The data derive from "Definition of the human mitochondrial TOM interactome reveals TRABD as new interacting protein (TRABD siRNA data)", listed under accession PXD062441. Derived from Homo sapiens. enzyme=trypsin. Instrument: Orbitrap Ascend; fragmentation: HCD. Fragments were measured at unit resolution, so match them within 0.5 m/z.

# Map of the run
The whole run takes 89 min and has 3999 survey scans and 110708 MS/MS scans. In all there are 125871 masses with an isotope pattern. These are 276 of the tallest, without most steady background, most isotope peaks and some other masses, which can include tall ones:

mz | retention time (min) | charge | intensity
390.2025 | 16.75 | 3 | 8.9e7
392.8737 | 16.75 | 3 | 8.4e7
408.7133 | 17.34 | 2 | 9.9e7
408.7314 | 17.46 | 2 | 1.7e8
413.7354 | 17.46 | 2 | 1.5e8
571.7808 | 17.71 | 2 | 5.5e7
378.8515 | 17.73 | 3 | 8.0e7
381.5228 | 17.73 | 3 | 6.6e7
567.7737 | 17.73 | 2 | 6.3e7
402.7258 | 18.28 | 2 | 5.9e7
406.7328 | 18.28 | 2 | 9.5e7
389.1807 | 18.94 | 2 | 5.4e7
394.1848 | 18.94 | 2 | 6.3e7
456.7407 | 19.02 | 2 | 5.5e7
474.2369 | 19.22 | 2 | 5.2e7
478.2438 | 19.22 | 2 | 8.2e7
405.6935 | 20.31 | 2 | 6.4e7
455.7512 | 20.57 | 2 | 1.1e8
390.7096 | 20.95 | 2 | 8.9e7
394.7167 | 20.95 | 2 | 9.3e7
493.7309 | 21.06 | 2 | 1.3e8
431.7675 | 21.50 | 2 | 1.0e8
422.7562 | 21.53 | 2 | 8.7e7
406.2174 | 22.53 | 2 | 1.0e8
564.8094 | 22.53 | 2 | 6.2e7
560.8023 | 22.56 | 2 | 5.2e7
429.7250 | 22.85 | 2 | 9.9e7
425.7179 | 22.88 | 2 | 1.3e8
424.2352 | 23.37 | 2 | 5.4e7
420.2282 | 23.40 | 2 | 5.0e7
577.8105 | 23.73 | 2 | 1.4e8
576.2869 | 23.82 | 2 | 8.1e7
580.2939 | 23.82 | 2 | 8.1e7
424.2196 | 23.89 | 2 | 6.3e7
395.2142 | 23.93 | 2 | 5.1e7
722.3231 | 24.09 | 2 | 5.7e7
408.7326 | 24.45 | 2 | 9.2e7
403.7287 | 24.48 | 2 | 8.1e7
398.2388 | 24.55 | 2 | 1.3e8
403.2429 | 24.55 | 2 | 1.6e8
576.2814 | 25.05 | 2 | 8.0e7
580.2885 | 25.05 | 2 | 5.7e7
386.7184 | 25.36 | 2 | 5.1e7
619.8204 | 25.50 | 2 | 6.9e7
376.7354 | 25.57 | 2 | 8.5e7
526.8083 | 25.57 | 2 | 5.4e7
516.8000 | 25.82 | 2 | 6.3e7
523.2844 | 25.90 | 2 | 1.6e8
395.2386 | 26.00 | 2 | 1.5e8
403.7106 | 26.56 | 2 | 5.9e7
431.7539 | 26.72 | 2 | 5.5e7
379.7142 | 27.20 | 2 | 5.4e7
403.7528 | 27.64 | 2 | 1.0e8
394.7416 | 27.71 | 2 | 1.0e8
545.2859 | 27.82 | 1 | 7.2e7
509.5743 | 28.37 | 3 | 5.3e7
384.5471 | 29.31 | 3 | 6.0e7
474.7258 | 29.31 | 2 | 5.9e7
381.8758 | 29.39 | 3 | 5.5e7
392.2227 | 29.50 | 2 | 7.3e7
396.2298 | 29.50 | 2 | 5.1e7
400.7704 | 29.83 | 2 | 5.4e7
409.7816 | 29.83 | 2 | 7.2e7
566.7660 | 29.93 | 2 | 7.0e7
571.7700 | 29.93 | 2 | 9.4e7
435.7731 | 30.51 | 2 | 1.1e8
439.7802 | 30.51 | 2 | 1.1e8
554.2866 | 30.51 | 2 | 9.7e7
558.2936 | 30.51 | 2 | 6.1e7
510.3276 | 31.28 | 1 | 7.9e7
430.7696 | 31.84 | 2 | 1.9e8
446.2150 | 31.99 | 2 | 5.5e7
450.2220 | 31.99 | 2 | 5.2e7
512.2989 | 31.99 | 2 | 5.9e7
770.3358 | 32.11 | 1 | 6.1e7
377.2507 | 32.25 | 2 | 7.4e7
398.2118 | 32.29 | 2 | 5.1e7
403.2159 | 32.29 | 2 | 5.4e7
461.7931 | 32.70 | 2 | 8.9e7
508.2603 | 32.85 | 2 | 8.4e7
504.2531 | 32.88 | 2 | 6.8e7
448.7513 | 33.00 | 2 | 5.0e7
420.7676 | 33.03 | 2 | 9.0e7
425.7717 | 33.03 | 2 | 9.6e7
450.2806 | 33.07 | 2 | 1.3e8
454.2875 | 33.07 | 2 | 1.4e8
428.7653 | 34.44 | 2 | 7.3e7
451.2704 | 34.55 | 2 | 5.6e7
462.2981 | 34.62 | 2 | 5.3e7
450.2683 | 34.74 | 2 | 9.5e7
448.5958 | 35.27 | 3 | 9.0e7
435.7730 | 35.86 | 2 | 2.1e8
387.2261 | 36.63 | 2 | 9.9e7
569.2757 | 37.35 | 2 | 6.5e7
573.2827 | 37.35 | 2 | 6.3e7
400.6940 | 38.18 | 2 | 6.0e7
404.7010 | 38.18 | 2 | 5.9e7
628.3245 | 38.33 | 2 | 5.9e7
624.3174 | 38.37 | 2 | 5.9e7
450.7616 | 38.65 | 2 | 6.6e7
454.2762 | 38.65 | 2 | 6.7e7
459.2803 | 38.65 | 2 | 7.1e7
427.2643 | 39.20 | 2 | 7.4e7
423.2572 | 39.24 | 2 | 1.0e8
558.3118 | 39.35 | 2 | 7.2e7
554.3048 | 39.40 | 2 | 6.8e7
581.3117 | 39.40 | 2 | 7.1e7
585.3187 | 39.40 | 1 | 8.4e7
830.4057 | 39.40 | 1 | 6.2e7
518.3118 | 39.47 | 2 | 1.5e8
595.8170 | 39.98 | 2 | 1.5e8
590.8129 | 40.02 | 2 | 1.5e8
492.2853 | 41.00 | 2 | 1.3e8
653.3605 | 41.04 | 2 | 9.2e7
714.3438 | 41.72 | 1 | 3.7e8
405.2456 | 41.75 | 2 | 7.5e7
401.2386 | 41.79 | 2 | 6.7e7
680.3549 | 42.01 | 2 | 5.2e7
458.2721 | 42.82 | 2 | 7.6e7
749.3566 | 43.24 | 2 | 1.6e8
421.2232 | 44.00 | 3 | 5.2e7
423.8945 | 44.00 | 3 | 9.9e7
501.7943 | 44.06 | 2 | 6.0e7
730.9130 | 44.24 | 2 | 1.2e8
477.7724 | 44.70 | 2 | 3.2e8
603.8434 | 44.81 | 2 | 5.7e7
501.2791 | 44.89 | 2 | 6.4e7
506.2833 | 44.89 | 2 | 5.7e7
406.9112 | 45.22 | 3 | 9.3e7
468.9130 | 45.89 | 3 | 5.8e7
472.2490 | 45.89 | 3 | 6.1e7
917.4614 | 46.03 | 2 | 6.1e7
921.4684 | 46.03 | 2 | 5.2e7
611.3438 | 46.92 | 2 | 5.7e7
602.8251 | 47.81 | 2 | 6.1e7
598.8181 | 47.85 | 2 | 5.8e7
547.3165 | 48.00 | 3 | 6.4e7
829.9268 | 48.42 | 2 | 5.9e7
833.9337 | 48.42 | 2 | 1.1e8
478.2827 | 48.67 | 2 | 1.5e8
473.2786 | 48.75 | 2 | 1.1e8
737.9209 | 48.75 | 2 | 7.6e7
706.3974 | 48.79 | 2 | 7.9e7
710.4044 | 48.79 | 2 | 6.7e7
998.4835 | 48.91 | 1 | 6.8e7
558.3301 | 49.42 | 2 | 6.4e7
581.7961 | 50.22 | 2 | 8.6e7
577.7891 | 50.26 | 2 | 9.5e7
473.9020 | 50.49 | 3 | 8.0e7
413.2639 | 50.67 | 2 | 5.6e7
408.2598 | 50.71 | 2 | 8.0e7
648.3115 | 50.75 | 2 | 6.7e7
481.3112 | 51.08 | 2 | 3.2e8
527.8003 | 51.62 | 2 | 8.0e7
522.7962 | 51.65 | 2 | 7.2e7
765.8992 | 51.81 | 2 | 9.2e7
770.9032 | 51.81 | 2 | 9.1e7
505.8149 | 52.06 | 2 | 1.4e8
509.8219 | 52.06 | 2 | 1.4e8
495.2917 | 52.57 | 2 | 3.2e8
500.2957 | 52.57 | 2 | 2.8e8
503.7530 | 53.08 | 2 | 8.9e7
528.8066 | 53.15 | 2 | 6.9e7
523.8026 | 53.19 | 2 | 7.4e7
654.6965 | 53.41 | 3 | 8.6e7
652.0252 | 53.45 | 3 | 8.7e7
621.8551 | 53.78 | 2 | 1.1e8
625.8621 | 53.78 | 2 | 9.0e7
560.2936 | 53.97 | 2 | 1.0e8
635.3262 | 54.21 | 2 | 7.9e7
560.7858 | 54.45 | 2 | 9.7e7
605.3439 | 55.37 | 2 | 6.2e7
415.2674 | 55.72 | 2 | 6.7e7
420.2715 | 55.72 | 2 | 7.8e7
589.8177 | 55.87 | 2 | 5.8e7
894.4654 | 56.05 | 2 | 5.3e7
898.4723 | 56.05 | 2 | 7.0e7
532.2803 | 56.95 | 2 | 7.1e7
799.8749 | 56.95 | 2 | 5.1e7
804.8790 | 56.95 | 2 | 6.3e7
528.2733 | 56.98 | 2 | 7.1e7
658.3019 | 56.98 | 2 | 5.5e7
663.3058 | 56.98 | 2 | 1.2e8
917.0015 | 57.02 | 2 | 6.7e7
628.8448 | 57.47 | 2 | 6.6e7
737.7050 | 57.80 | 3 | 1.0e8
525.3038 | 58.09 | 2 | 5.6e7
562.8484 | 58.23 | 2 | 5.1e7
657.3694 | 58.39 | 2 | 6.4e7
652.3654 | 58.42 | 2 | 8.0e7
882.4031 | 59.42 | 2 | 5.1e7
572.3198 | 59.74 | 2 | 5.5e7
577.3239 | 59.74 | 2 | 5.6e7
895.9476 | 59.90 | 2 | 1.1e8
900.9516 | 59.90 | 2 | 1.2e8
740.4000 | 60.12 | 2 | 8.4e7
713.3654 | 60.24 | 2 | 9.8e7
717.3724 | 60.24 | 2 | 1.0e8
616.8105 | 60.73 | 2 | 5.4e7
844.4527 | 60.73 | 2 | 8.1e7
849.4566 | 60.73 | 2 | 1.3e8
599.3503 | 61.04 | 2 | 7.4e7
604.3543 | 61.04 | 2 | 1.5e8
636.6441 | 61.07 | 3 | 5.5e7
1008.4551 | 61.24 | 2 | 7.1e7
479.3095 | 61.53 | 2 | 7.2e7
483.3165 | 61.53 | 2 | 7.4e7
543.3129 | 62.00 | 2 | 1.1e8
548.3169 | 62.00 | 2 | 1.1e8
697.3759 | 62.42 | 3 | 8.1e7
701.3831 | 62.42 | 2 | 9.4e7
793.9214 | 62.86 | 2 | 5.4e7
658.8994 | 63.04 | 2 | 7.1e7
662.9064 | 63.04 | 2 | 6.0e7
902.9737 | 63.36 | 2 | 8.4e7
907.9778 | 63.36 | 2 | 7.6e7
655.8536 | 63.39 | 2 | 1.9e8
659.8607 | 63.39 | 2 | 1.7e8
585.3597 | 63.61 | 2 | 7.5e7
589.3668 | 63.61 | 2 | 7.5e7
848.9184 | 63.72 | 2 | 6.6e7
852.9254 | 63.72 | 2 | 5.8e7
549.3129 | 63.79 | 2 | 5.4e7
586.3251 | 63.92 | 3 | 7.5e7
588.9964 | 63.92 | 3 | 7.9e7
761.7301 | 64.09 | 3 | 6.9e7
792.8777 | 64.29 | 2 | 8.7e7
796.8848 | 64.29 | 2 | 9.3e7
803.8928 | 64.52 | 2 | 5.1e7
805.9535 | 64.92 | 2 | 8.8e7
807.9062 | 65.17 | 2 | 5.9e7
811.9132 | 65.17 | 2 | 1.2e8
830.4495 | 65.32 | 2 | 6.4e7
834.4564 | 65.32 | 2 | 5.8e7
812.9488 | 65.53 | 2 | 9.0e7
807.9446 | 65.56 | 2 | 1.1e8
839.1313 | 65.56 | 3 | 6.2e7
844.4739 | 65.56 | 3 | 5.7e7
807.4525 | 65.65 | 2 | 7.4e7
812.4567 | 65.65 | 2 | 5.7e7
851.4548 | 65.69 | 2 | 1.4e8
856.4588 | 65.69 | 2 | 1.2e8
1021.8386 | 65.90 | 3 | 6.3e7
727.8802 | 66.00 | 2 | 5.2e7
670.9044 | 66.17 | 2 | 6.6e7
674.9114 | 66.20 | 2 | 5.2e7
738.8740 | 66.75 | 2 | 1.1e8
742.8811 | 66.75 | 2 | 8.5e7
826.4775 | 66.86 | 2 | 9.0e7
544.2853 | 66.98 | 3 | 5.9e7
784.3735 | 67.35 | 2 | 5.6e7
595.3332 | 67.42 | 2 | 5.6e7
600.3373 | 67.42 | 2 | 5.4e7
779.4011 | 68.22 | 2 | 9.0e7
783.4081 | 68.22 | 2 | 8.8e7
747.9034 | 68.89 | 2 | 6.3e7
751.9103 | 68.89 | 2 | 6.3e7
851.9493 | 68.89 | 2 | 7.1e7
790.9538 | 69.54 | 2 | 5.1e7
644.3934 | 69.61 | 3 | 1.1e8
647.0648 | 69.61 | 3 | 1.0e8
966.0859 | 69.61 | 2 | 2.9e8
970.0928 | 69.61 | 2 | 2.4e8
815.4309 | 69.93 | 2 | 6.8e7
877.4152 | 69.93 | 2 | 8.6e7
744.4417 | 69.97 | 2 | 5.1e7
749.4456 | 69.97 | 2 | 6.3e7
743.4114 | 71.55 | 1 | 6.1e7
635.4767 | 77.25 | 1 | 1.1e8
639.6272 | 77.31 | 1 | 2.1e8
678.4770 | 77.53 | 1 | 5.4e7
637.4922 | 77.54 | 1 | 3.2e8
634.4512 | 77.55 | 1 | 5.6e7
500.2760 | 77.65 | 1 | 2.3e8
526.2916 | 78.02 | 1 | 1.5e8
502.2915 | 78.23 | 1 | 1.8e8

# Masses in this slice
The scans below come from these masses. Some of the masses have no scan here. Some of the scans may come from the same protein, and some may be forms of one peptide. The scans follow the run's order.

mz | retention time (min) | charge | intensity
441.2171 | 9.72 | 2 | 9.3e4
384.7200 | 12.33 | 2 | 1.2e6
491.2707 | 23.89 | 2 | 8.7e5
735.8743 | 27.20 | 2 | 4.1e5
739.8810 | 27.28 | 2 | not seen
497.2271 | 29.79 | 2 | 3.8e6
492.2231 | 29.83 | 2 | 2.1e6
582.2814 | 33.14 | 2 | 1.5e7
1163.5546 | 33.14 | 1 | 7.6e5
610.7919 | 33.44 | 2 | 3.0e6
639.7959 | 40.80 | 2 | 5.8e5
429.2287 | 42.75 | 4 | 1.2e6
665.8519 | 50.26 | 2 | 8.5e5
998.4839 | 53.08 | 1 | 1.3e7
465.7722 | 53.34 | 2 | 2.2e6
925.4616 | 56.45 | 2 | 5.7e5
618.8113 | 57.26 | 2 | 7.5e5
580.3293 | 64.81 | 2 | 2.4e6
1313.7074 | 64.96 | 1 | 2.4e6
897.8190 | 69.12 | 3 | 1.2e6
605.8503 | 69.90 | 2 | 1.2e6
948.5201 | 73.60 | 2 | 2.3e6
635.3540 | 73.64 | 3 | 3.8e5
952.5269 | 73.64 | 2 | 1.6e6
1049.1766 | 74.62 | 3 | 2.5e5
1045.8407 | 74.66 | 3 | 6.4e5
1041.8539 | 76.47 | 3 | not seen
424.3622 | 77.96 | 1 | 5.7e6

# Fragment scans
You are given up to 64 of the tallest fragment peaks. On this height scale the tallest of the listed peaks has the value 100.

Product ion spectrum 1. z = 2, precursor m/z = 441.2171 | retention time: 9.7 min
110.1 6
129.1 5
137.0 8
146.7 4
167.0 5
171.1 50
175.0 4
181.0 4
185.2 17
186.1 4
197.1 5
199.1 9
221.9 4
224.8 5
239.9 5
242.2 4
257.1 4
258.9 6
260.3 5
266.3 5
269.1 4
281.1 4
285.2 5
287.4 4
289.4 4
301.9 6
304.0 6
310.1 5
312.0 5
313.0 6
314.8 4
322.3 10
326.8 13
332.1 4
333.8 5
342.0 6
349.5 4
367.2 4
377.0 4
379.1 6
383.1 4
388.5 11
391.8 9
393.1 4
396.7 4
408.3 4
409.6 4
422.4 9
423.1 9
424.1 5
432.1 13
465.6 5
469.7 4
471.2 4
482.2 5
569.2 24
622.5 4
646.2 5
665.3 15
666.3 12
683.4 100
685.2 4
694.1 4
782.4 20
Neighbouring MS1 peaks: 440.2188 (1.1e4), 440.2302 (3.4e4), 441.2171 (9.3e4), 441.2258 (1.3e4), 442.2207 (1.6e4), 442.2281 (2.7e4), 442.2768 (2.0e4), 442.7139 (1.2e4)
Putative peptide: VVNSC[+57.0215]HR[+10.0083]
Conf.: 99%
Peak labels: 683.4 -> y5 | 171.1 -> a2 | 569.2 -> y4 | 782.4 -> y6 | 185.2 -> y1 | 665.3 -> y5-18 | 432.1 -> parent-18^2 | 322.3 -> y2 | 199.1 -> b2 | 391.8 -> y6^2 | 110.1 -> imm. H | 482.2 -> y3

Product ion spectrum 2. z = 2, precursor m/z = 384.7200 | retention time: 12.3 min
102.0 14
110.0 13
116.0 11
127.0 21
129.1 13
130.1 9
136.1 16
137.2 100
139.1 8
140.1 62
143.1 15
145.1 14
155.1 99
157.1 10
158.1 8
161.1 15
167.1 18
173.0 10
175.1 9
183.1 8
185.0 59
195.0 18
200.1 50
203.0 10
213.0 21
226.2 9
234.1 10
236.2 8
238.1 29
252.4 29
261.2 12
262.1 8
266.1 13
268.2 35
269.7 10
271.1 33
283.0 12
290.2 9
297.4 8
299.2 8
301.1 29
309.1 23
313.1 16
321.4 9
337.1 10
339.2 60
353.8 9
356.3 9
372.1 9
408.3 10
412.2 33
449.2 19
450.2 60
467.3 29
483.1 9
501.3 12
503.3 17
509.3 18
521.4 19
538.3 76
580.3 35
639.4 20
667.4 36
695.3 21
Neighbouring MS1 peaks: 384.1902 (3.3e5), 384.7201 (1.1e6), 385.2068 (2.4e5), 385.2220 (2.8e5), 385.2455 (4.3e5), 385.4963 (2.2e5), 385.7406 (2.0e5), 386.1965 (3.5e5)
Putative peptide: ETAQAIK[+8.0142]
Conf.: 80%
Alternatives: ETAQALK[+8.0142], probability 20%
The I/L forms fit the peaks equally well.
Peak labels, assuming the first: 137.2 -> y1-18 | 155.1 -> y1 | 538.3 -> y5 | 339.2 -> y3 | 268.2 -> y2 | 467.3 -> y4 | 213.0 -> b2-18 | 639.4 -> y6 | 102.0 -> a1 | 501.3 -> b5 | 269.7 -> y5^2 | 203.0 -> a2

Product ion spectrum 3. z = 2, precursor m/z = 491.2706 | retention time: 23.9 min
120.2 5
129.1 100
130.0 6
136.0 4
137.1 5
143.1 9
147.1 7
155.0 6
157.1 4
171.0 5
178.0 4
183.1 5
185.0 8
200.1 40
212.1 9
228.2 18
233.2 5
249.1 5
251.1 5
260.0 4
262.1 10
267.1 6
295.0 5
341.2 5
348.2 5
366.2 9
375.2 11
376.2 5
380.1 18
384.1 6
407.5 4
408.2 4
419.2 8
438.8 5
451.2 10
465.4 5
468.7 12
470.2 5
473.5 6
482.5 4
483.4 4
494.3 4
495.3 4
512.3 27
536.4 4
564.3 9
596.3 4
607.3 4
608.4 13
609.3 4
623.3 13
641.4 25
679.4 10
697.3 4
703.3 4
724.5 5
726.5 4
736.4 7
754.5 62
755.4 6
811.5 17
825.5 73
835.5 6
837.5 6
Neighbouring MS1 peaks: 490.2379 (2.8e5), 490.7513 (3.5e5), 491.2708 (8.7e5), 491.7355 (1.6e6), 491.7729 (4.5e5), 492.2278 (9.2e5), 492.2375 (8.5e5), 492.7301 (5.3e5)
Putative peptide: [+57.0215]-VAIEHLDK
Conf.: 85%
Peak labels: 129.1 -> a1 | 825.5 -> y7 | 754.5 -> y6 | 200.1 -> a2 | 512.3 -> y4 | 641.4 -> y5 | 228.2 -> b2 | 623.3 -> y5-18 | 375.2 -> y3 | 262.1 -> y2 | 147.1 -> y1 | 736.4 -> y6-18 | 835.5 -> b7 | 755.4 -> y6+i | 470.2 -> b4 | 341.2 -> b3 | 607.3 -> b5 | 157.1 -> b1 | 495.3 -> y4-17 | 494.3 -> y4-18

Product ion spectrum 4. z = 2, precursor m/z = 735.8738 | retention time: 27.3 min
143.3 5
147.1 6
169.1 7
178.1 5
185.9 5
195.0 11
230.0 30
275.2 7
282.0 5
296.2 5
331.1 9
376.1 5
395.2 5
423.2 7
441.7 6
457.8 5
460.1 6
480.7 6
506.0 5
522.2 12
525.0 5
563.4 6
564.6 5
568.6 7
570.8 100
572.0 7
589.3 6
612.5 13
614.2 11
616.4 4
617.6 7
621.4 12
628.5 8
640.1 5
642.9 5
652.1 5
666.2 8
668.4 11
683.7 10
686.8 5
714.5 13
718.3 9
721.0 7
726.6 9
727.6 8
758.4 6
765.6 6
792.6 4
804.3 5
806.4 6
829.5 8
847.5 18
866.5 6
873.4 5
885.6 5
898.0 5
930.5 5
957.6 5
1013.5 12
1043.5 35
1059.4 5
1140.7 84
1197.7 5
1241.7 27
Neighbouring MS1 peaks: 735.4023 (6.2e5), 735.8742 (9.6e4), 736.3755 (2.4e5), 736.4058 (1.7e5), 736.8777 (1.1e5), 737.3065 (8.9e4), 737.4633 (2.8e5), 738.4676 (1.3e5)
Putative peptide: TQTPPVEENVTQK
Conf.: 99%
Peak labels: 570.8 -> y10^2 | 1140.7 -> y10 | 1043.5 -> y9 | 230.0 -> b2 | 1241.7 -> y11 | 847.5 -> y7 | 612.5 -> y11-18^2 | 621.4 -> y11^2 | 522.2 -> y9^2 | 718.3 -> y6 | 331.1 -> b3 | 726.6 -> parent-18^2 | 829.5 -> y7-18 | 275.2 -> y2 | 589.3 -> y5 | 147.1 -> y1 | 376.1 -> y3

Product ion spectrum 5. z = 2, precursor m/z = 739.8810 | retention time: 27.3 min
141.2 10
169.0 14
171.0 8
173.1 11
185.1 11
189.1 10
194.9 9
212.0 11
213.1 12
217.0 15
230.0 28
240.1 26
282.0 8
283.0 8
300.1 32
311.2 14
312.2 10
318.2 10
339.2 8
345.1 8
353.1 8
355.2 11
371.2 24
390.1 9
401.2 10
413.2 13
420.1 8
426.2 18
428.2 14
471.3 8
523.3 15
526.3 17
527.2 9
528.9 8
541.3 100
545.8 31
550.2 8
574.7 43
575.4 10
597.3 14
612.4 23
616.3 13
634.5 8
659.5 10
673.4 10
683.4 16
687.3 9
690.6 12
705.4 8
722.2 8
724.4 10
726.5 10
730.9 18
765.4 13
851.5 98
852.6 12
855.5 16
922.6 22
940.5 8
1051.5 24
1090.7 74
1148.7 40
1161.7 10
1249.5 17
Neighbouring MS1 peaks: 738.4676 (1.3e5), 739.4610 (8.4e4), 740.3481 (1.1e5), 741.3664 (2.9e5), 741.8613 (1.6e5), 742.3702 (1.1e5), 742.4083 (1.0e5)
Relative to scan 4, the neutral mass is about 8.01 Da heavier. Shared peaks include scan 4's b2. Moved by the same mass, divided by the ion's charge: scan 4's y5 to 597.3, y6 to 726.5, y7 to 855.5, y9 to 1051.5, y9^2 to 526.3.
Putative peptide: TQTPPVEENVTQK[+8.0142]
Conf.: 95%
Peak labels: 574.7 -> y10^2 | 1148.7 -> y10 | 230.0 -> b2 | 1051.5 -> y9 | 730.9 -> parent-18^2 | 1249.5 -> y11 | 526.3 -> y9^2 | 855.5 -> y7 | 428.2 -> b4 | 597.3 -> y5 | 213.1 -> b2-17 | 212.0 -> b2-18 | 726.5 -> y6

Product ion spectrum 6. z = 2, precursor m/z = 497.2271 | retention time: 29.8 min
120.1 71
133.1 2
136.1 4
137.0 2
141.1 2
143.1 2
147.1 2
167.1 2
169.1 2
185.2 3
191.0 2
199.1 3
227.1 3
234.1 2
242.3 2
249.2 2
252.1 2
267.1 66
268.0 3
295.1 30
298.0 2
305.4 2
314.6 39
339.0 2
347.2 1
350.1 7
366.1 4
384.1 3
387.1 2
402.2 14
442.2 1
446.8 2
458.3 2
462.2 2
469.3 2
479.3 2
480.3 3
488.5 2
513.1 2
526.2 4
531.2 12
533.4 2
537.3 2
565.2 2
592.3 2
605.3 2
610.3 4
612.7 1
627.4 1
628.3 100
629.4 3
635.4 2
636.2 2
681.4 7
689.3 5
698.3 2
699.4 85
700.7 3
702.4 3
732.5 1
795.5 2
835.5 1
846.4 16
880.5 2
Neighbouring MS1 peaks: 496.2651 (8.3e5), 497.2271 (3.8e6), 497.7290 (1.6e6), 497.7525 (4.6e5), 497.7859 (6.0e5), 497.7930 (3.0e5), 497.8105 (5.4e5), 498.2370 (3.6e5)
Putative peptide: FFAPEC[+57.0215]GR[+10.0083]
Conf.: 99%
Peak labels: 628.3 -> y5 | 699.4 -> y6 | 267.1 -> a2 | 314.6 -> y5^2 | 295.1 -> b2 | 846.4 -> y7 | 402.2 -> y3 | 531.2 -> y4 | 350.1 -> y6^2 | 681.4 -> y6-18 | 610.3 -> y5-18 | 366.1 -> b3 | 629.4 -> y5+i | 185.2 -> y1 | 384.1 -> y3-18 | 592.3 -> b5

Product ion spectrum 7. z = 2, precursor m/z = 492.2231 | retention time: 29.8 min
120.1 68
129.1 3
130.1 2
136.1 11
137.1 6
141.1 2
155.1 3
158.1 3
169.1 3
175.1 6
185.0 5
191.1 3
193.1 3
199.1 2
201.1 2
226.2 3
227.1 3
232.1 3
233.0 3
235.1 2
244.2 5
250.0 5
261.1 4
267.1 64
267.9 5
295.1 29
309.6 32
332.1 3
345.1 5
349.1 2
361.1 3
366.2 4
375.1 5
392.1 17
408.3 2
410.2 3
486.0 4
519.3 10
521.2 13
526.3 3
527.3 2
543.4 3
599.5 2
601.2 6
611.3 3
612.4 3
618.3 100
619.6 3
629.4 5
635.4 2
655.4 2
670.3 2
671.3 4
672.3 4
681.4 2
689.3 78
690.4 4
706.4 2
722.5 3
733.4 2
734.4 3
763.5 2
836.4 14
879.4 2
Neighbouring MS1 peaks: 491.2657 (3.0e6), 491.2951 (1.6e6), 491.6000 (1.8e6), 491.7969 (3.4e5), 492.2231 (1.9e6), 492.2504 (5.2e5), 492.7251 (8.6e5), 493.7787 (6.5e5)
Relative to scan 6, this peptide measures about 10.01 Da lighter. Recurring here: that scan's b2 and b3. Moved by the same mass, divided by the ion's charge: scan 6's y1 to 175.1, y3 to 392.1, y4 to 521.2, y5 to 618.3, y5^2 to 309.6.
Putative peptide: FFAPEC[+57.0215]GR
Conf.: 99%
Peak labels: 618.3 -> y5 | 689.3 -> y6 | 267.1 -> a2 | 309.6 -> y5^2 | 295.1 -> b2 | 392.1 -> y3 | 836.4 -> y7 | 521.2 -> y4 | 601.2 -> y5-17 | 175.1 -> y1 | 375.1 -> y3-17 | 366.2 -> b3 | 690.4 -> y6+i | 671.3 -> y6-18 | 232.1 -> y2 | 158.1 -> y1-17

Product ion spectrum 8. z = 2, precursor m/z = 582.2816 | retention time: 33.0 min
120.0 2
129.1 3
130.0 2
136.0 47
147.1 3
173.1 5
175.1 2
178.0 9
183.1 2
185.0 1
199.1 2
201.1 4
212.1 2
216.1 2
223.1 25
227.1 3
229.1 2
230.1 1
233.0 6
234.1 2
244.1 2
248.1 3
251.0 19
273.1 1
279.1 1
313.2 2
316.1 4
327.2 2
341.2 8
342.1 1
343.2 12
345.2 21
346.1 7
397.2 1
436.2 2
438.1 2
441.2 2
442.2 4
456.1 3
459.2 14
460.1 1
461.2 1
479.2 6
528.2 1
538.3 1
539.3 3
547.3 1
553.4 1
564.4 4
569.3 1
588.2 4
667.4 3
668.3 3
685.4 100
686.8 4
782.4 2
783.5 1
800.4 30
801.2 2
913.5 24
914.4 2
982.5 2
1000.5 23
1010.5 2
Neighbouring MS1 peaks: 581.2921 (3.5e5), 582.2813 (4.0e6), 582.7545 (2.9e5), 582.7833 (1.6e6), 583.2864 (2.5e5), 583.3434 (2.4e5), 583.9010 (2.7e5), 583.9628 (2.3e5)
Putative peptide: YSLDPENPTK
Conf.: 99%
Peak labels: 685.4 -> y6 | 800.4 -> y7 | 223.1 -> a2 | 913.5 -> y8 | 1000.5 -> y9 | 345.2 -> y3 | 251.0 -> b2 | 459.2 -> y4 | 343.2 -> y6^2 | 233.0 -> b2-18 | 479.2 -> b4 | 442.2 -> y4-17 | 588.2 -> y5 | 667.4 -> y6-18 | 129.1 -> y1-18 | 248.1 -> y2 | 147.1 -> y1 | 327.2 -> y3-18 | 982.5 -> y9-18 | 914.4 -> y8+i | 460.1 -> y4+i

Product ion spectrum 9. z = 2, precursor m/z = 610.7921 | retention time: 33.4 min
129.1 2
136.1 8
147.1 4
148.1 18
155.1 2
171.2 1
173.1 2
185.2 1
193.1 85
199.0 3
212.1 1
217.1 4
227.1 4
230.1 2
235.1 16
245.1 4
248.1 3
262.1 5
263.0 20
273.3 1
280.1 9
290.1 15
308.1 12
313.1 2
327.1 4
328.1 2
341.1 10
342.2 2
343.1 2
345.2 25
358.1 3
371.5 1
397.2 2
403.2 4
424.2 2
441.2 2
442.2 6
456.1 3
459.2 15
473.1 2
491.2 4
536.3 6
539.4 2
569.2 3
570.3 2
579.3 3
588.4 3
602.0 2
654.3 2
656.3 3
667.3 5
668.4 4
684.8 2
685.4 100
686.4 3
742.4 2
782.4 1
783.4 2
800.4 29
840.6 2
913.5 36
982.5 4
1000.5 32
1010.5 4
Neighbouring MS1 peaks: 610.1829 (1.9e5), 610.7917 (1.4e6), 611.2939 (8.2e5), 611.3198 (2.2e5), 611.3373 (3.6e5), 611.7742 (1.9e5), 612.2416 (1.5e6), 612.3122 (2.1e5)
Relative to scan 8, the neutral mass is about 57.02 Da heavier. The peaks in common include that scan's y2, y3, y4, y5, y6, y7, y8 and y9. Moved by the same mass: scan 8's b2 to 308.1, b4 to 536.3.
Putative peptide: [+57.0215]-YSLDPENPTK
Conf.: 85%
Peak labels: 685.4 -> y6 | 193.1 -> a1 | 913.5 -> y8 | 1000.5 -> y9 | 800.4 -> y7 | 345.2 -> y3 | 290.1 -> b2-18 | 459.2 -> y4 | 308.1 -> b2 | 280.1 -> a2 | 136.1 -> imm. Y | 442.2 -> y4-17 | 536.3 -> b4 | 667.3 -> y6-18 | 147.1 -> y1 | 403.2 -> b3-18 | 982.5 -> y9-18 | 248.1 -> y2 | 588.4 -> y5 | 686.4 -> y6+i | 602.0 -> parent-18^2 | 129.1 -> y1-18 | 782.4 -> y7-18

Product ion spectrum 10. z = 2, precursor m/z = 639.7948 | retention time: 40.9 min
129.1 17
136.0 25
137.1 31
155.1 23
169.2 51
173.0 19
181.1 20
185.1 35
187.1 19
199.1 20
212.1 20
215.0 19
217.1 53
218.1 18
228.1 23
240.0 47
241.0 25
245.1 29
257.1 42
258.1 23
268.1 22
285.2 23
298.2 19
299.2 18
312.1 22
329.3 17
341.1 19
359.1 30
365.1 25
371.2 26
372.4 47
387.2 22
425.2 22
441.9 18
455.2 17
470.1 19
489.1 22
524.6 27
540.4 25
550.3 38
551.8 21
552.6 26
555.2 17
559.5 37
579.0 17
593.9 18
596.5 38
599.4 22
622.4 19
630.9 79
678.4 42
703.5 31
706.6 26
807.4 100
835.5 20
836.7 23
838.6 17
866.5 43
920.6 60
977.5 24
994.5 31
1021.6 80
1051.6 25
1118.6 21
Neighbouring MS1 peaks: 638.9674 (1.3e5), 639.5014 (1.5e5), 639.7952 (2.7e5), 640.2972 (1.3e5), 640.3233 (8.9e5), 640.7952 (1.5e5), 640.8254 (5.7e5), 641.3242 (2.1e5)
Putative peptide: C[+57.0215]PTLEQYAMR[+10.0083]
Conf.: 99%
Peak labels: 807.4 -> y6 | 1021.6 -> y8 | 630.9 -> parent-18^2 | 920.6 -> y7 | 678.4 -> y5 | 550.3 -> y4 | 185.1 -> y1 | 359.1 -> b3 | 136.0 -> imm. Y | 258.1 -> b2 | 387.2 -> y3 | 1118.6 -> y9 | 298.2 -> y2-18 | 341.1 -> b3-18

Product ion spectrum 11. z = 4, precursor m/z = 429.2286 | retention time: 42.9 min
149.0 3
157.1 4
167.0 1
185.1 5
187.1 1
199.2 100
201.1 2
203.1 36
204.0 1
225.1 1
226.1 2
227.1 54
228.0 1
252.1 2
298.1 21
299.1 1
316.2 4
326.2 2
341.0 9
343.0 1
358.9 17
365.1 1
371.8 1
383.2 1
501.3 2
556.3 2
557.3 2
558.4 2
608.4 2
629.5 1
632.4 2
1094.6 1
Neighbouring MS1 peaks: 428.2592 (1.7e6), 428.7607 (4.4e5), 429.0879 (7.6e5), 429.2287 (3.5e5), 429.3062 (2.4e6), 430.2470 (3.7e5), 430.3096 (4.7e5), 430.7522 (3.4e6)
Putative peptide: GVIVDK[+8.0142]DFSHPQMPK[+8.0142]
Conf.: 75%
Peak labels: 341.0 -> a4 | 185.1 -> b4^2 | 157.1 -> b2 | 608.4 -> y5 | 1094.6 -> y9

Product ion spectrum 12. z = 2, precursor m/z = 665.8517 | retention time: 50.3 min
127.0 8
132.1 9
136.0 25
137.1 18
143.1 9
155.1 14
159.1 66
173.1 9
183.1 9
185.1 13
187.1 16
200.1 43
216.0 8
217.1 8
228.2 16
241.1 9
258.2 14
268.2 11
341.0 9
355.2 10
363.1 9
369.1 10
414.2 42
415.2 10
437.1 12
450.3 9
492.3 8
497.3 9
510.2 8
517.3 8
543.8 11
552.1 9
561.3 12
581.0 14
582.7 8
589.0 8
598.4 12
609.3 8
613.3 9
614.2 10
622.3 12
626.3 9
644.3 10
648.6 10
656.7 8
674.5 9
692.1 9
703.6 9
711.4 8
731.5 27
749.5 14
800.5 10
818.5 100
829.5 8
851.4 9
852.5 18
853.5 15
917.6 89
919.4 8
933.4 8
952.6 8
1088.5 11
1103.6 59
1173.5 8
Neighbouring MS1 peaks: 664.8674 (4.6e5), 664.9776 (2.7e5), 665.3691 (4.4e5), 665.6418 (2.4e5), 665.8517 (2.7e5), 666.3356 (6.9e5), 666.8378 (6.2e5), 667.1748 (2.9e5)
Putative peptide: NLWVSGLSSTTR[+10.0083]
Conf.: 99%
Peak labels: 818.5 -> y8 | 917.6 -> y9 | 159.1 -> imm. W | 1103.6 -> y10 | 200.1 -> a2 | 414.2 -> b3 | 731.5 -> y7 | 228.2 -> b2 | 185.1 -> y1 | 561.3 -> y5 | 268.2 -> y2-18 | 800.5 -> y8-18 | 415.2 -> b3+i | 674.5 -> y6 | 829.5 -> a8

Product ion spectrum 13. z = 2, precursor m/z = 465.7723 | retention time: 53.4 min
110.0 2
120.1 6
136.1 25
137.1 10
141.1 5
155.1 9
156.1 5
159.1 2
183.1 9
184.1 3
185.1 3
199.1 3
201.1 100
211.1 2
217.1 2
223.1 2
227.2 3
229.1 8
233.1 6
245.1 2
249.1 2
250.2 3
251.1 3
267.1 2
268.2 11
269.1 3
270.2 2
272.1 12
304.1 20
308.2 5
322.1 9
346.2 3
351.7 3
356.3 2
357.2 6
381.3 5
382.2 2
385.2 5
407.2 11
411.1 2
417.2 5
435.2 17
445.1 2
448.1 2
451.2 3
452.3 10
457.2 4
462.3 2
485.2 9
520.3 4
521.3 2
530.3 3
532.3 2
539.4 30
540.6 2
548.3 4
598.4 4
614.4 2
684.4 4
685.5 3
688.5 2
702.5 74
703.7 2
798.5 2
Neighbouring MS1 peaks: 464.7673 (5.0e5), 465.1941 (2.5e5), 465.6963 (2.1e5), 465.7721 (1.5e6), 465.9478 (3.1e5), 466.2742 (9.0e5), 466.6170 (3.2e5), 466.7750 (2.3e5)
Putative peptide: DLYSALIK[+8.0142]
Conf.: 99%
Peak labels: 201.1 -> a2 | 702.5 -> y6 | 539.4 -> y5 | 136.1 -> imm. Y | 268.2 -> y2 | 452.3 -> y4 | 155.1 -> y1 | 229.1 -> b2 | 381.3 -> y3 | 684.4 -> y6-18 | 250.2 -> y2-18 | 351.7 -> y6^2 | 451.2 -> a4 | 532.3 -> b5-18 | 798.5 -> y7-17 | 540.6 -> y5+i | 211.1 -> b2-18

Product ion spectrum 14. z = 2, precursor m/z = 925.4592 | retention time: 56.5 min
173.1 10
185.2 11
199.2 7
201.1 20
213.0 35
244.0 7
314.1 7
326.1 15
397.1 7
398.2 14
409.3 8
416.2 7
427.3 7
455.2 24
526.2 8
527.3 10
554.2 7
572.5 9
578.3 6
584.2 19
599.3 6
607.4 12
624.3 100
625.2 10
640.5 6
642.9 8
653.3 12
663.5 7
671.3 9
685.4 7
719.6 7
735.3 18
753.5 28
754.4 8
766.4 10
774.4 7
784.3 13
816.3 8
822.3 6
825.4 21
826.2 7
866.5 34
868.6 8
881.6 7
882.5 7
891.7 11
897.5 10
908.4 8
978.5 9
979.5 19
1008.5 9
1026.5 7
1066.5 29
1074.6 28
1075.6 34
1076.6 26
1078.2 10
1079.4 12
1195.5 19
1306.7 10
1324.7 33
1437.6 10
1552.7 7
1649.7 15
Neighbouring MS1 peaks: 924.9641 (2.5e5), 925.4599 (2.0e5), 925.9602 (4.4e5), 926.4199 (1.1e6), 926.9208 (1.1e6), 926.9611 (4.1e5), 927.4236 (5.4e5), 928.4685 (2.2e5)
Putative peptide: VTPDIEESLLEPENEK[+8.0142]
Conf.: 99%
Peak labels: 624.3 -> y5 | 866.5 -> y7 | 1324.7 -> y11 | 1066.5 -> y9 | 753.5 -> y6 | 825.4 -> y14^2 | 201.1 -> b2 | 1195.5 -> y10 | 979.5 -> y8 | 735.3 -> y6-18 | 1649.7 -> y14 | 398.2 -> y3 | 784.3 -> b7 | 607.4 -> y5-17 | 1079.4 -> b10-18 | 173.1 -> a2 | 625.2 -> y5+i | 527.3 -> y4 | 766.4 -> b7-18 | 1437.6 -> y12 | 526.2 -> b5 | 754.4 -> y6+i | 816.3 -> y14-18^2 | 719.6 -> y12^2 | 1552.7 -> y13

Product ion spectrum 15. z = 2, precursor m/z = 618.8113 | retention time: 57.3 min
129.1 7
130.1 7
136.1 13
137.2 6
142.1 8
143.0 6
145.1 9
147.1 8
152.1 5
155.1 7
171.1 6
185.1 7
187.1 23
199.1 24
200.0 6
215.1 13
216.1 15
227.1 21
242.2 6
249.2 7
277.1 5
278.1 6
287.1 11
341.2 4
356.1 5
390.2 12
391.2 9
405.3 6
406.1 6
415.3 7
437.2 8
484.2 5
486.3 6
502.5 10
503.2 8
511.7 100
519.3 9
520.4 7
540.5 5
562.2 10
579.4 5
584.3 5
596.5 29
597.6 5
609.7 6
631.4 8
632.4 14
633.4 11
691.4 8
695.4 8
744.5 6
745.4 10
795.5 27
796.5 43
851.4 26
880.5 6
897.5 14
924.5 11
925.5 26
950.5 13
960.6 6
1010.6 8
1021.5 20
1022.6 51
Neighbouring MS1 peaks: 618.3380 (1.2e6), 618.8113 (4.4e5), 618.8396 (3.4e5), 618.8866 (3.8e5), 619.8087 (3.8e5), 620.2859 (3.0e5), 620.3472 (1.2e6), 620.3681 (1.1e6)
Putative peptide: SGAAVC[+57.0215]EFFLK[+8.0142]
Conf.: 99%
Peak labels: 511.7 -> y8^2 | 851.4 -> y6 | 1021.5 -> y8 | 216.1 -> b3 | 950.5 -> y7 | 287.1 -> b4 | 562.2 -> y4 | 145.1 -> b2 | 691.4 -> y5 | 415.3 -> y3 | 155.1 -> y1

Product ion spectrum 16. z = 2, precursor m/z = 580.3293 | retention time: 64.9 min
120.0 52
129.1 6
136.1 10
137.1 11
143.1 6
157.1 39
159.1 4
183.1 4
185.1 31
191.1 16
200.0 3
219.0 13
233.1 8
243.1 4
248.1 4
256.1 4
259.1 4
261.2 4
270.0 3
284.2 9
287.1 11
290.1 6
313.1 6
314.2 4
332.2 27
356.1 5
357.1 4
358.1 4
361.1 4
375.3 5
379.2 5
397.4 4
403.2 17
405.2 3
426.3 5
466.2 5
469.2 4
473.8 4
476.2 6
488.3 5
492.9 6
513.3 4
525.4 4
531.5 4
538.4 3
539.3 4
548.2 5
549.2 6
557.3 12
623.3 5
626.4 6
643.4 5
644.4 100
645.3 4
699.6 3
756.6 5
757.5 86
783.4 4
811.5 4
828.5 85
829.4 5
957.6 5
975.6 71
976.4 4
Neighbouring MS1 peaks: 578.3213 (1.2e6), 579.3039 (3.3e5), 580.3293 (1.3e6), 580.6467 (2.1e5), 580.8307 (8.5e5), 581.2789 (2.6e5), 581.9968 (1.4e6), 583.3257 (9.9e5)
Putative peptide: ALFAISC[+57.0215]LVR[+10.0083]
Conf.: 99%
Peak labels: 644.4 -> y5 | 757.5 -> y6 | 828.5 -> y7 | 975.6 -> y8 or b9 | 120.0 -> imm. F | 157.1 -> a2 | 185.1 -> y1 or b2 | 332.2 -> b3 | 403.2 -> b4 | 557.3 -> y4 | 284.2 -> y2 | 626.4 -> y5-18 | 375.3 -> a4 | 829.4 -> y7+i | 811.5 -> y7-17 | 539.3 -> y4-18 | 397.4 -> y3 | 645.3 -> y5+i

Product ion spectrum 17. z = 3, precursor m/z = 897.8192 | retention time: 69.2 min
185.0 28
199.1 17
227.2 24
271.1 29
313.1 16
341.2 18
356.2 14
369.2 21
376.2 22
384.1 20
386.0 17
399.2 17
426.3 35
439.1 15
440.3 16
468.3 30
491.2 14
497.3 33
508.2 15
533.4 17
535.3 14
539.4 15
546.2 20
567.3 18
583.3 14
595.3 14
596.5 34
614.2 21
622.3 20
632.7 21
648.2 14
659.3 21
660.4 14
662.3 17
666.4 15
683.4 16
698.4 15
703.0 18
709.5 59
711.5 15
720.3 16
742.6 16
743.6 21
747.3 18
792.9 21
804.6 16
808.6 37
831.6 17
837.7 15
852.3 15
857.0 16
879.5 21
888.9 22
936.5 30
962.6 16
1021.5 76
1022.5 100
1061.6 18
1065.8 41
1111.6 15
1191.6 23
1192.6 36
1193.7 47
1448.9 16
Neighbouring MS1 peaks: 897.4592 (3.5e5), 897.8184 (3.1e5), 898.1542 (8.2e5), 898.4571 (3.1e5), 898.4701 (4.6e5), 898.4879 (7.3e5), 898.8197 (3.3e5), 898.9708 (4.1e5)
Putative peptide: AAQLIGTC[+57.0215]SQNVAAIQEQVLGLGALR[+10.0083]
Conf.: 99%
Peak labels: 709.5 -> y7 | 1193.7 -> y11 | 1065.8 -> y10 | 808.6 -> y8 | 426.3 -> y4 | 596.5 -> y6 | 497.3 -> b5 | 936.5 -> y9 | 271.1 -> b3 | 185.0 -> y1 | 369.2 -> y3 | 384.1 -> b4 | 831.6 -> y16^2 | 533.4 -> y10^2 | 1448.9 -> y14 | 539.4 -> y5 | 356.2 -> a4

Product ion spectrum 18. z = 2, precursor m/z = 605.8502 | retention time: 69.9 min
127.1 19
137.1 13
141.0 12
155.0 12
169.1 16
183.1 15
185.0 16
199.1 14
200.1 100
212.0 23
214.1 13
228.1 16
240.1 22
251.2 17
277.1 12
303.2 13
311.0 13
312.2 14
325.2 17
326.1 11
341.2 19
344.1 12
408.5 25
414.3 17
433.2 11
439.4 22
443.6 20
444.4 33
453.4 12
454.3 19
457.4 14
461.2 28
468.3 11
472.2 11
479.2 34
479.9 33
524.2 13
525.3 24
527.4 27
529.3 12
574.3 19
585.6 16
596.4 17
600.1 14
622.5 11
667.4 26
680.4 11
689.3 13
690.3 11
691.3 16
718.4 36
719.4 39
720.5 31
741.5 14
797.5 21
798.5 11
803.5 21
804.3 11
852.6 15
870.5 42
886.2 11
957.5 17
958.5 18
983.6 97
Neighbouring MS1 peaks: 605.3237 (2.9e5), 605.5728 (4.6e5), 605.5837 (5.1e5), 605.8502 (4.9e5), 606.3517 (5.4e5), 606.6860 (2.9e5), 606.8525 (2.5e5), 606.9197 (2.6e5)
Putative peptide: NILETLLQMK[+8.0142]
Conf.: 99%
Peak labels: 200.1 -> a2 | 983.6 -> y8 | 870.5 -> y7 | 527.4 -> y4 | 667.4 -> b6-17 | 797.5 -> b7 | 341.2 -> b3 | 414.3 -> y3 | 228.1 -> b2 | 852.6 -> y7-18 | 741.5 -> y6 | 137.1 -> y1-18 | 155.0 -> y1 | 453.4 -> b4-17 | 798.5 -> b7+i

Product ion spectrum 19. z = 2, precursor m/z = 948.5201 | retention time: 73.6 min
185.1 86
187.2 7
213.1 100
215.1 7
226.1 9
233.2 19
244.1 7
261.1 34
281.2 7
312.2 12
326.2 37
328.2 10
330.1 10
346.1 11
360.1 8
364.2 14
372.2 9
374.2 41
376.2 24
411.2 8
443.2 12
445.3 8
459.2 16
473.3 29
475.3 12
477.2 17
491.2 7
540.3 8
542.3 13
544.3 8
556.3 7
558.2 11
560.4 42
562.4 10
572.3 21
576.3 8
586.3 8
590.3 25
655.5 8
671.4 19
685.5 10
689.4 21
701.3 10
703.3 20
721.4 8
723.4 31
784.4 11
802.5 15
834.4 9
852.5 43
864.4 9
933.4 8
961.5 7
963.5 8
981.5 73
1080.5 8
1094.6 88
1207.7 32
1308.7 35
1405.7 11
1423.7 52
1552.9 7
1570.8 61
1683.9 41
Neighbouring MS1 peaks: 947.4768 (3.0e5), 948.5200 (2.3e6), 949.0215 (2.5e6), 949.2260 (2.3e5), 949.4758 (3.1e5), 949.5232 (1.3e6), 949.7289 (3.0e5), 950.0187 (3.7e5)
Putative peptide: IVLFDTLLEEYSVLNK
Conf.: 99%
Peak labels: 213.1 -> b2 | 1094.6 -> y9 | 185.1 -> a2 | 981.5 -> y8 | 1570.8 -> y13 | 1423.7 -> y12 | 852.5 -> y7 | 560.4 -> y5 | 374.2 -> y3 | 1683.9 -> y14 | 326.2 -> b3 | 1308.7 -> y11 | 261.1 -> y2 | 1207.7 -> y10 | 723.4 -> y6 | 473.3 -> y4 or b4 | 689.4 -> b6 | 703.3 -> y12-18^2 | 671.4 -> b6-18 | 802.5 -> b7 | 542.3 -> y5-18 | 1405.7 -> b12-18 or y12-18 | 784.4 -> b7-18 | 834.4 -> y7-18 | 963.5 -> y8-18 | 445.3 -> a4 | 1552.9 -> y13-18 | 244.1 -> y2-17 | 491.2 -> y8^2

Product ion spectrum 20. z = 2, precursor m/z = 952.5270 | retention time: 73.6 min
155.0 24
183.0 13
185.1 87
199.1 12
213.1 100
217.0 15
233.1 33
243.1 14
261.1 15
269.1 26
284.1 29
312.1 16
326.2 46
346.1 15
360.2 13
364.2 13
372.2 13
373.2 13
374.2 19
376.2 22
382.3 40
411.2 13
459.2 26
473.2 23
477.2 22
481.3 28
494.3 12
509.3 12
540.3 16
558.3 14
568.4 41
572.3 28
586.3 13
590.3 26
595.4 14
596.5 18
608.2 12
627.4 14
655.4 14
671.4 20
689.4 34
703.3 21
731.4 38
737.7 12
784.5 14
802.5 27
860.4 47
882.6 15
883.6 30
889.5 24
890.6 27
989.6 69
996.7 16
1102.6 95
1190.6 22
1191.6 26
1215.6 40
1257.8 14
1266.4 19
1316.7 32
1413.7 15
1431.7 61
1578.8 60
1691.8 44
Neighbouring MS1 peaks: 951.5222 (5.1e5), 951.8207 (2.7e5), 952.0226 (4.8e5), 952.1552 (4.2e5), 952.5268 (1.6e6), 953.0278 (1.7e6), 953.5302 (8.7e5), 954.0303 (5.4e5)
Compared with scan 19, the neutral mass is about 8.01 Da heavier. Recurring here: that scan's b2, b3, b6 and b7. Moved by the same mass: that scan's y2 to 269.1, y3 to 382.3, y5 to 568.4, y6 to 731.4, y7 to 860.4.
Putative peptide: IVLFDTLLEEYSVLNK[+8.0142]
Conf.: 99%
Peak labels: 213.1 -> b2 | 1102.6 -> y9 | 185.1 -> a2 | 989.6 -> y8 | 1431.7 -> y12 | 1578.8 -> y13 | 860.4 -> y7 | 326.2 -> b3 | 1691.8 -> y14 | 568.4 -> y5 | 1215.6 -> y10 | 382.3 -> y3 | 731.4 -> y6 | 689.4 -> b6 | 1316.7 -> y11 | 481.3 -> y4 | 802.5 -> b7 | 269.1 -> y2 | 155.0 -> y1 | 473.2 -> b4 | 671.4 -> b6-18 | 1413.7 -> y12-18 | 784.5 -> b7-18 | 364.2 -> y3-18 | 608.2 -> y10^2

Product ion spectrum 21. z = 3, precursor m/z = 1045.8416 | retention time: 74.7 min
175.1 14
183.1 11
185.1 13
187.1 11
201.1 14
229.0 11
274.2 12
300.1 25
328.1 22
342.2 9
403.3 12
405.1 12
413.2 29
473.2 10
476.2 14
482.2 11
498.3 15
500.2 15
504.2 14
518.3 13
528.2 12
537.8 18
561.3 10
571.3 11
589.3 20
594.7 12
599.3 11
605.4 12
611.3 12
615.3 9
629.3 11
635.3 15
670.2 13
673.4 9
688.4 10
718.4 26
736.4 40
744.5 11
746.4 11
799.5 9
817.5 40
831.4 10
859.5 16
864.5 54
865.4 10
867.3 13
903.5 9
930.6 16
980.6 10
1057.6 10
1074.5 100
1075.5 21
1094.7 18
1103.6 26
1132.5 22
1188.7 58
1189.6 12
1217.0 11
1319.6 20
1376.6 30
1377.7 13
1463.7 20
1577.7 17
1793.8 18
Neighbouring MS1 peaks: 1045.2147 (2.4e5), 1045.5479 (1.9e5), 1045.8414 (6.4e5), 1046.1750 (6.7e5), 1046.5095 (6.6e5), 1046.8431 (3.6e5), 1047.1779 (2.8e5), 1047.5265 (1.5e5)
Putative peptide: AFADALEVIPMALSENSGMNPIQTMTEVR
Conf.: 99%
Peak labels: 1074.5 -> y9 | 1188.7 -> y10 | 864.5 -> y7 | 736.4 -> y6 | 817.5 -> b8 | 1376.6 -> y12 | 718.4 -> b7 | 1103.6 -> y20^2 | 1075.5 -> y9+i | 589.3 -> b6 | 1463.7 -> y13 | 1319.6 -> y11 | 1793.8 -> y16 | 1094.7 -> y20-18^2 | 537.8 -> y9^2 | 1577.7 -> y14 | 930.6 -> b9 | 635.3 -> y5 | 201.1 -> b2-18 | 504.2 -> y4 | 476.2 -> b5 | 175.1 -> y1 | 1377.7 -> y12+i | 405.1 -> b4 | 274.2 -> y2 | 403.3 -> y3 | 594.7 -> y10^2 | 1189.6 -> y10+i | 571.3 -> b6-18 | 865.4 -> y7+i | 1057.6 -> y9-17 | 980.6 -> y18-18^2 | 561.3 -> a6 | 799.5 -> b8-18 | 615.3 -> b12^2

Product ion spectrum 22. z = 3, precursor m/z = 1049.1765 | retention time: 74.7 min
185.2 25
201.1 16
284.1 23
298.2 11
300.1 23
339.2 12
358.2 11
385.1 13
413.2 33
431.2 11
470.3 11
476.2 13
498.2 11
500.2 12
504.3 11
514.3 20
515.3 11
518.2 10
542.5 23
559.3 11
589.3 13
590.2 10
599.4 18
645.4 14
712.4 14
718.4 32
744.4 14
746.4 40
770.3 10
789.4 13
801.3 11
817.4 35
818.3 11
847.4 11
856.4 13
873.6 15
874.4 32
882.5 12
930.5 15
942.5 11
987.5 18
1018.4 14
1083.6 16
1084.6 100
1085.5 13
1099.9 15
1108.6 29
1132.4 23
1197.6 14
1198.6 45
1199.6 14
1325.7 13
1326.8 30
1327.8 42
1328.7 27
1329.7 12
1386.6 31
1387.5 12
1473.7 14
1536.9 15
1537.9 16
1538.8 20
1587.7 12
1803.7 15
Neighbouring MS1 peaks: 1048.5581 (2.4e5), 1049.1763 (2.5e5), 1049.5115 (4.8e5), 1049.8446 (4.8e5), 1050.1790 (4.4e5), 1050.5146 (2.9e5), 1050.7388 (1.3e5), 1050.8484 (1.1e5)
Compared with scan 21, the neutral mass is about 10.00 Da heavier. The peaks in common include scan 21's b5, b6, b7, b8 and b9. Moved by the same mass: scan 21's y1 to 185.2, y2 to 284.1, y3 to 413.2, y4 to 514.3, y5 to 645.4.
Putative peptide: AFADALEVIPMALSENSGMNPIQTMTEVR[+10.0083]
Conf.: 99%
Peak labels: 1084.6 -> y9 | 1198.6 -> y10 | 746.4 -> y6 | 817.4 -> b8 | 413.2 -> y3 | 874.4 -> y7 | 718.4 -> b7 | 1386.6 -> y12 | 1326.8 -> y24-18^2 | 1108.6 -> y20^2 | 185.2 -> y1 | 284.1 -> y2 | 514.3 -> y4 | 987.5 -> y8 | 201.1 -> b2-18 | 1537.9 -> y28^2 | 930.5 -> b9 | 1803.7 -> y16 | 1473.7 -> y13 | 645.4 -> y5 | 1199.6 -> y10+i | 589.3 -> b6 | 856.4 -> y7-18 | 1085.5 -> y9+i | 789.4 -> a8 | 476.2 -> b5 | 1387.5 -> y12+i | 1329.7 -> y11 | 1587.7 -> y14 | 818.3 -> b8+i

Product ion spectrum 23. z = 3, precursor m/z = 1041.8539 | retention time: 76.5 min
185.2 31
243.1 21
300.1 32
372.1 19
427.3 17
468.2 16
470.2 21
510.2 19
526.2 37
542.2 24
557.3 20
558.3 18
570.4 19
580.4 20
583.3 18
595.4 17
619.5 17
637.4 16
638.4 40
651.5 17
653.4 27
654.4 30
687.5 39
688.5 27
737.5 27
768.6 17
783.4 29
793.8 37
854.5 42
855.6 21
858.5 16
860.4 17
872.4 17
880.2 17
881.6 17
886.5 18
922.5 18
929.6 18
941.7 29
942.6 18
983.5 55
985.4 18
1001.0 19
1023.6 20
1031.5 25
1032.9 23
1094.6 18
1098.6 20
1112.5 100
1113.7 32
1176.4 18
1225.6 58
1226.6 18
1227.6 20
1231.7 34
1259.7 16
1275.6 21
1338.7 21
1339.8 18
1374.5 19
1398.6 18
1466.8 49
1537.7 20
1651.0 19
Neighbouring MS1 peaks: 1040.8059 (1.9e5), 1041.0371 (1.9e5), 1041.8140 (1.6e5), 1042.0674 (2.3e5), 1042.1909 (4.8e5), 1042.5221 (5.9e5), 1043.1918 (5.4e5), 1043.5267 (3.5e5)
Putative peptide: SQDDEIGDGTTGVVVLAGALLEEAEQLLDR[+10.0083]
Conf.: 99%
Peak labels: 1112.5 -> y9 | 1225.6 -> y10 | 983.5 -> y8 | 1466.8 -> y13 | 854.5 -> y7 | 638.4 -> b13^2 | 526.2 -> y4 | 793.8 -> b16^2 | 300.1 -> y2 | 185.2 -> y1 | 654.4 -> y5 | 783.4 -> y6 | 737.5 -> b15^2 | 1275.6 -> b13 | 1338.7 -> y11 | 855.6 -> y7+i | 557.3 -> b5-18 or y9^2 | 1537.7 -> y14 | 1651.0 -> y15 | 1374.5 -> b14 | 1176.4 -> b12 | 1226.6 -> y10+i | 860.4 -> b8 | 637.4 -> y5-17

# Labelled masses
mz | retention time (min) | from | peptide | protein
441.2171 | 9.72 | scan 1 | VVNSC[+57.0215]HR[+10.0083] | CCT5
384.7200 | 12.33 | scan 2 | ETAQAIK[+8.0142] (I or L uncertain) | RPL17 (or a close relative)
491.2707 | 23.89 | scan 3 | [+57.0215]-VAIEHLDK | CCT5
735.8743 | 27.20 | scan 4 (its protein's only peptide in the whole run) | TQTPPVEENVTQK | METTL2B (rests on one peptide)
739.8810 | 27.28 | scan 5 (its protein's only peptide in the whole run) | TQTPPVEENVTQK[+8.0142] | METTL2B (rests on one peptide)
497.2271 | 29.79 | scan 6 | FFAPEC[+57.0215]GR[+10.0083] | PDLIM5
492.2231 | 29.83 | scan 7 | FFAPEC[+57.0215]GR | PDLIM5
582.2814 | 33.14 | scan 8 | YSLDPENPTK | RPL17
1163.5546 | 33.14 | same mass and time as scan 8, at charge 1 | YSLDPENPTK | RPL17
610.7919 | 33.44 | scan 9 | [+57.0215]-YSLDPENPTK | RPL17
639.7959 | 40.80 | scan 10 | C[+57.0215]PTLEQYAMR[+10.0083] | CCT5
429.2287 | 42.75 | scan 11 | GVIVDK[+8.0142]DFSHPQMPK[+8.0142] (uncertain) | CCT5, if the peptide is right
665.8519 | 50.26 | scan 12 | NLWVSGLSSTTR[+10.0083] | SAFB2
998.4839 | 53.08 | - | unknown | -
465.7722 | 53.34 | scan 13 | DLYSALIK[+8.0142] | ZMPSTE24
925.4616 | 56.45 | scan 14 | VTPDIEESLLEPENEK[+8.0142] | SAFB2
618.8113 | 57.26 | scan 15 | SGAAVC[+57.0215]EFFLK[+8.0142] | CPSF4
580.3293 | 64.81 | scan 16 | ALFAISC[+57.0215]LVR[+10.0083] | HSPBP1
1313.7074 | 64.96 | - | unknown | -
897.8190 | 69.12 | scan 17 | AAQLIGTC[+57.0215]SQNVAAIQEQVLGLGALR[+10.0083] | HSPBP1
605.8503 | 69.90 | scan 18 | NILETLLQMK[+8.0142] | MRPS35
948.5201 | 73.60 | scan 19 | IVLFDTLLEEYSVLNK | ZMPSTE24
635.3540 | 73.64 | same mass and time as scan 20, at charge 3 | IVLFDTLLEEYSVLNK[+8.0142] | ZMPSTE24
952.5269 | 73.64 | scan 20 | IVLFDTLLEEYSVLNK[+8.0142] | ZMPSTE24
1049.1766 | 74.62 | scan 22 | AFADALEVIPMALSENSGMNPIQTMTEVR[+10.0083] | CCT5
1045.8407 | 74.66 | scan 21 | AFADALEVIPMALSENSGMNPIQTMTEVR | CCT5
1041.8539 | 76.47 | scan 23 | SQDDEIGDGTTGVVVLAGALLEEAEQLLDR[+10.0083] | CCT5
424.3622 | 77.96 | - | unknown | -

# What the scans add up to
- Scans 1, 3, 10, 21, 22 and 23: 5 peptides of T-complex protein 1 subunit epsilon (CCT5, P48643). These scans cover residues 97-126, 143-150, 177-183 and 440-478 of its 541 residues. Scan 11 may belong here too.
- Scans 2, 8 and 9: 2 peptides of Large ribosomal subunit protein uL22 (RPL17, P18621). These scans cover residues 4-13 and 31-37 of its 184 residues. 1 of the peptides could also come from a close relative.
- Scans 12 and 14: 2 peptides of Scaffold attachment factor B2 (SAFB2, Q14151). These scans cover residues 200-215 and 408-419 of its 953 residues.
- Scans 13, 19 and 20: 2 peptides of CAAX prenyl protease 1 homolog (ZMPSTE24, O75844). These scans cover residues 277-292 and 430-437 of its 475 residues.
- Scans 16 and 17: 2 peptides of Hsp70-binding protein 1 (HSPBP1, Q9NZL4). These scans cover residues 165-190 and 208-217 of its 359 residues.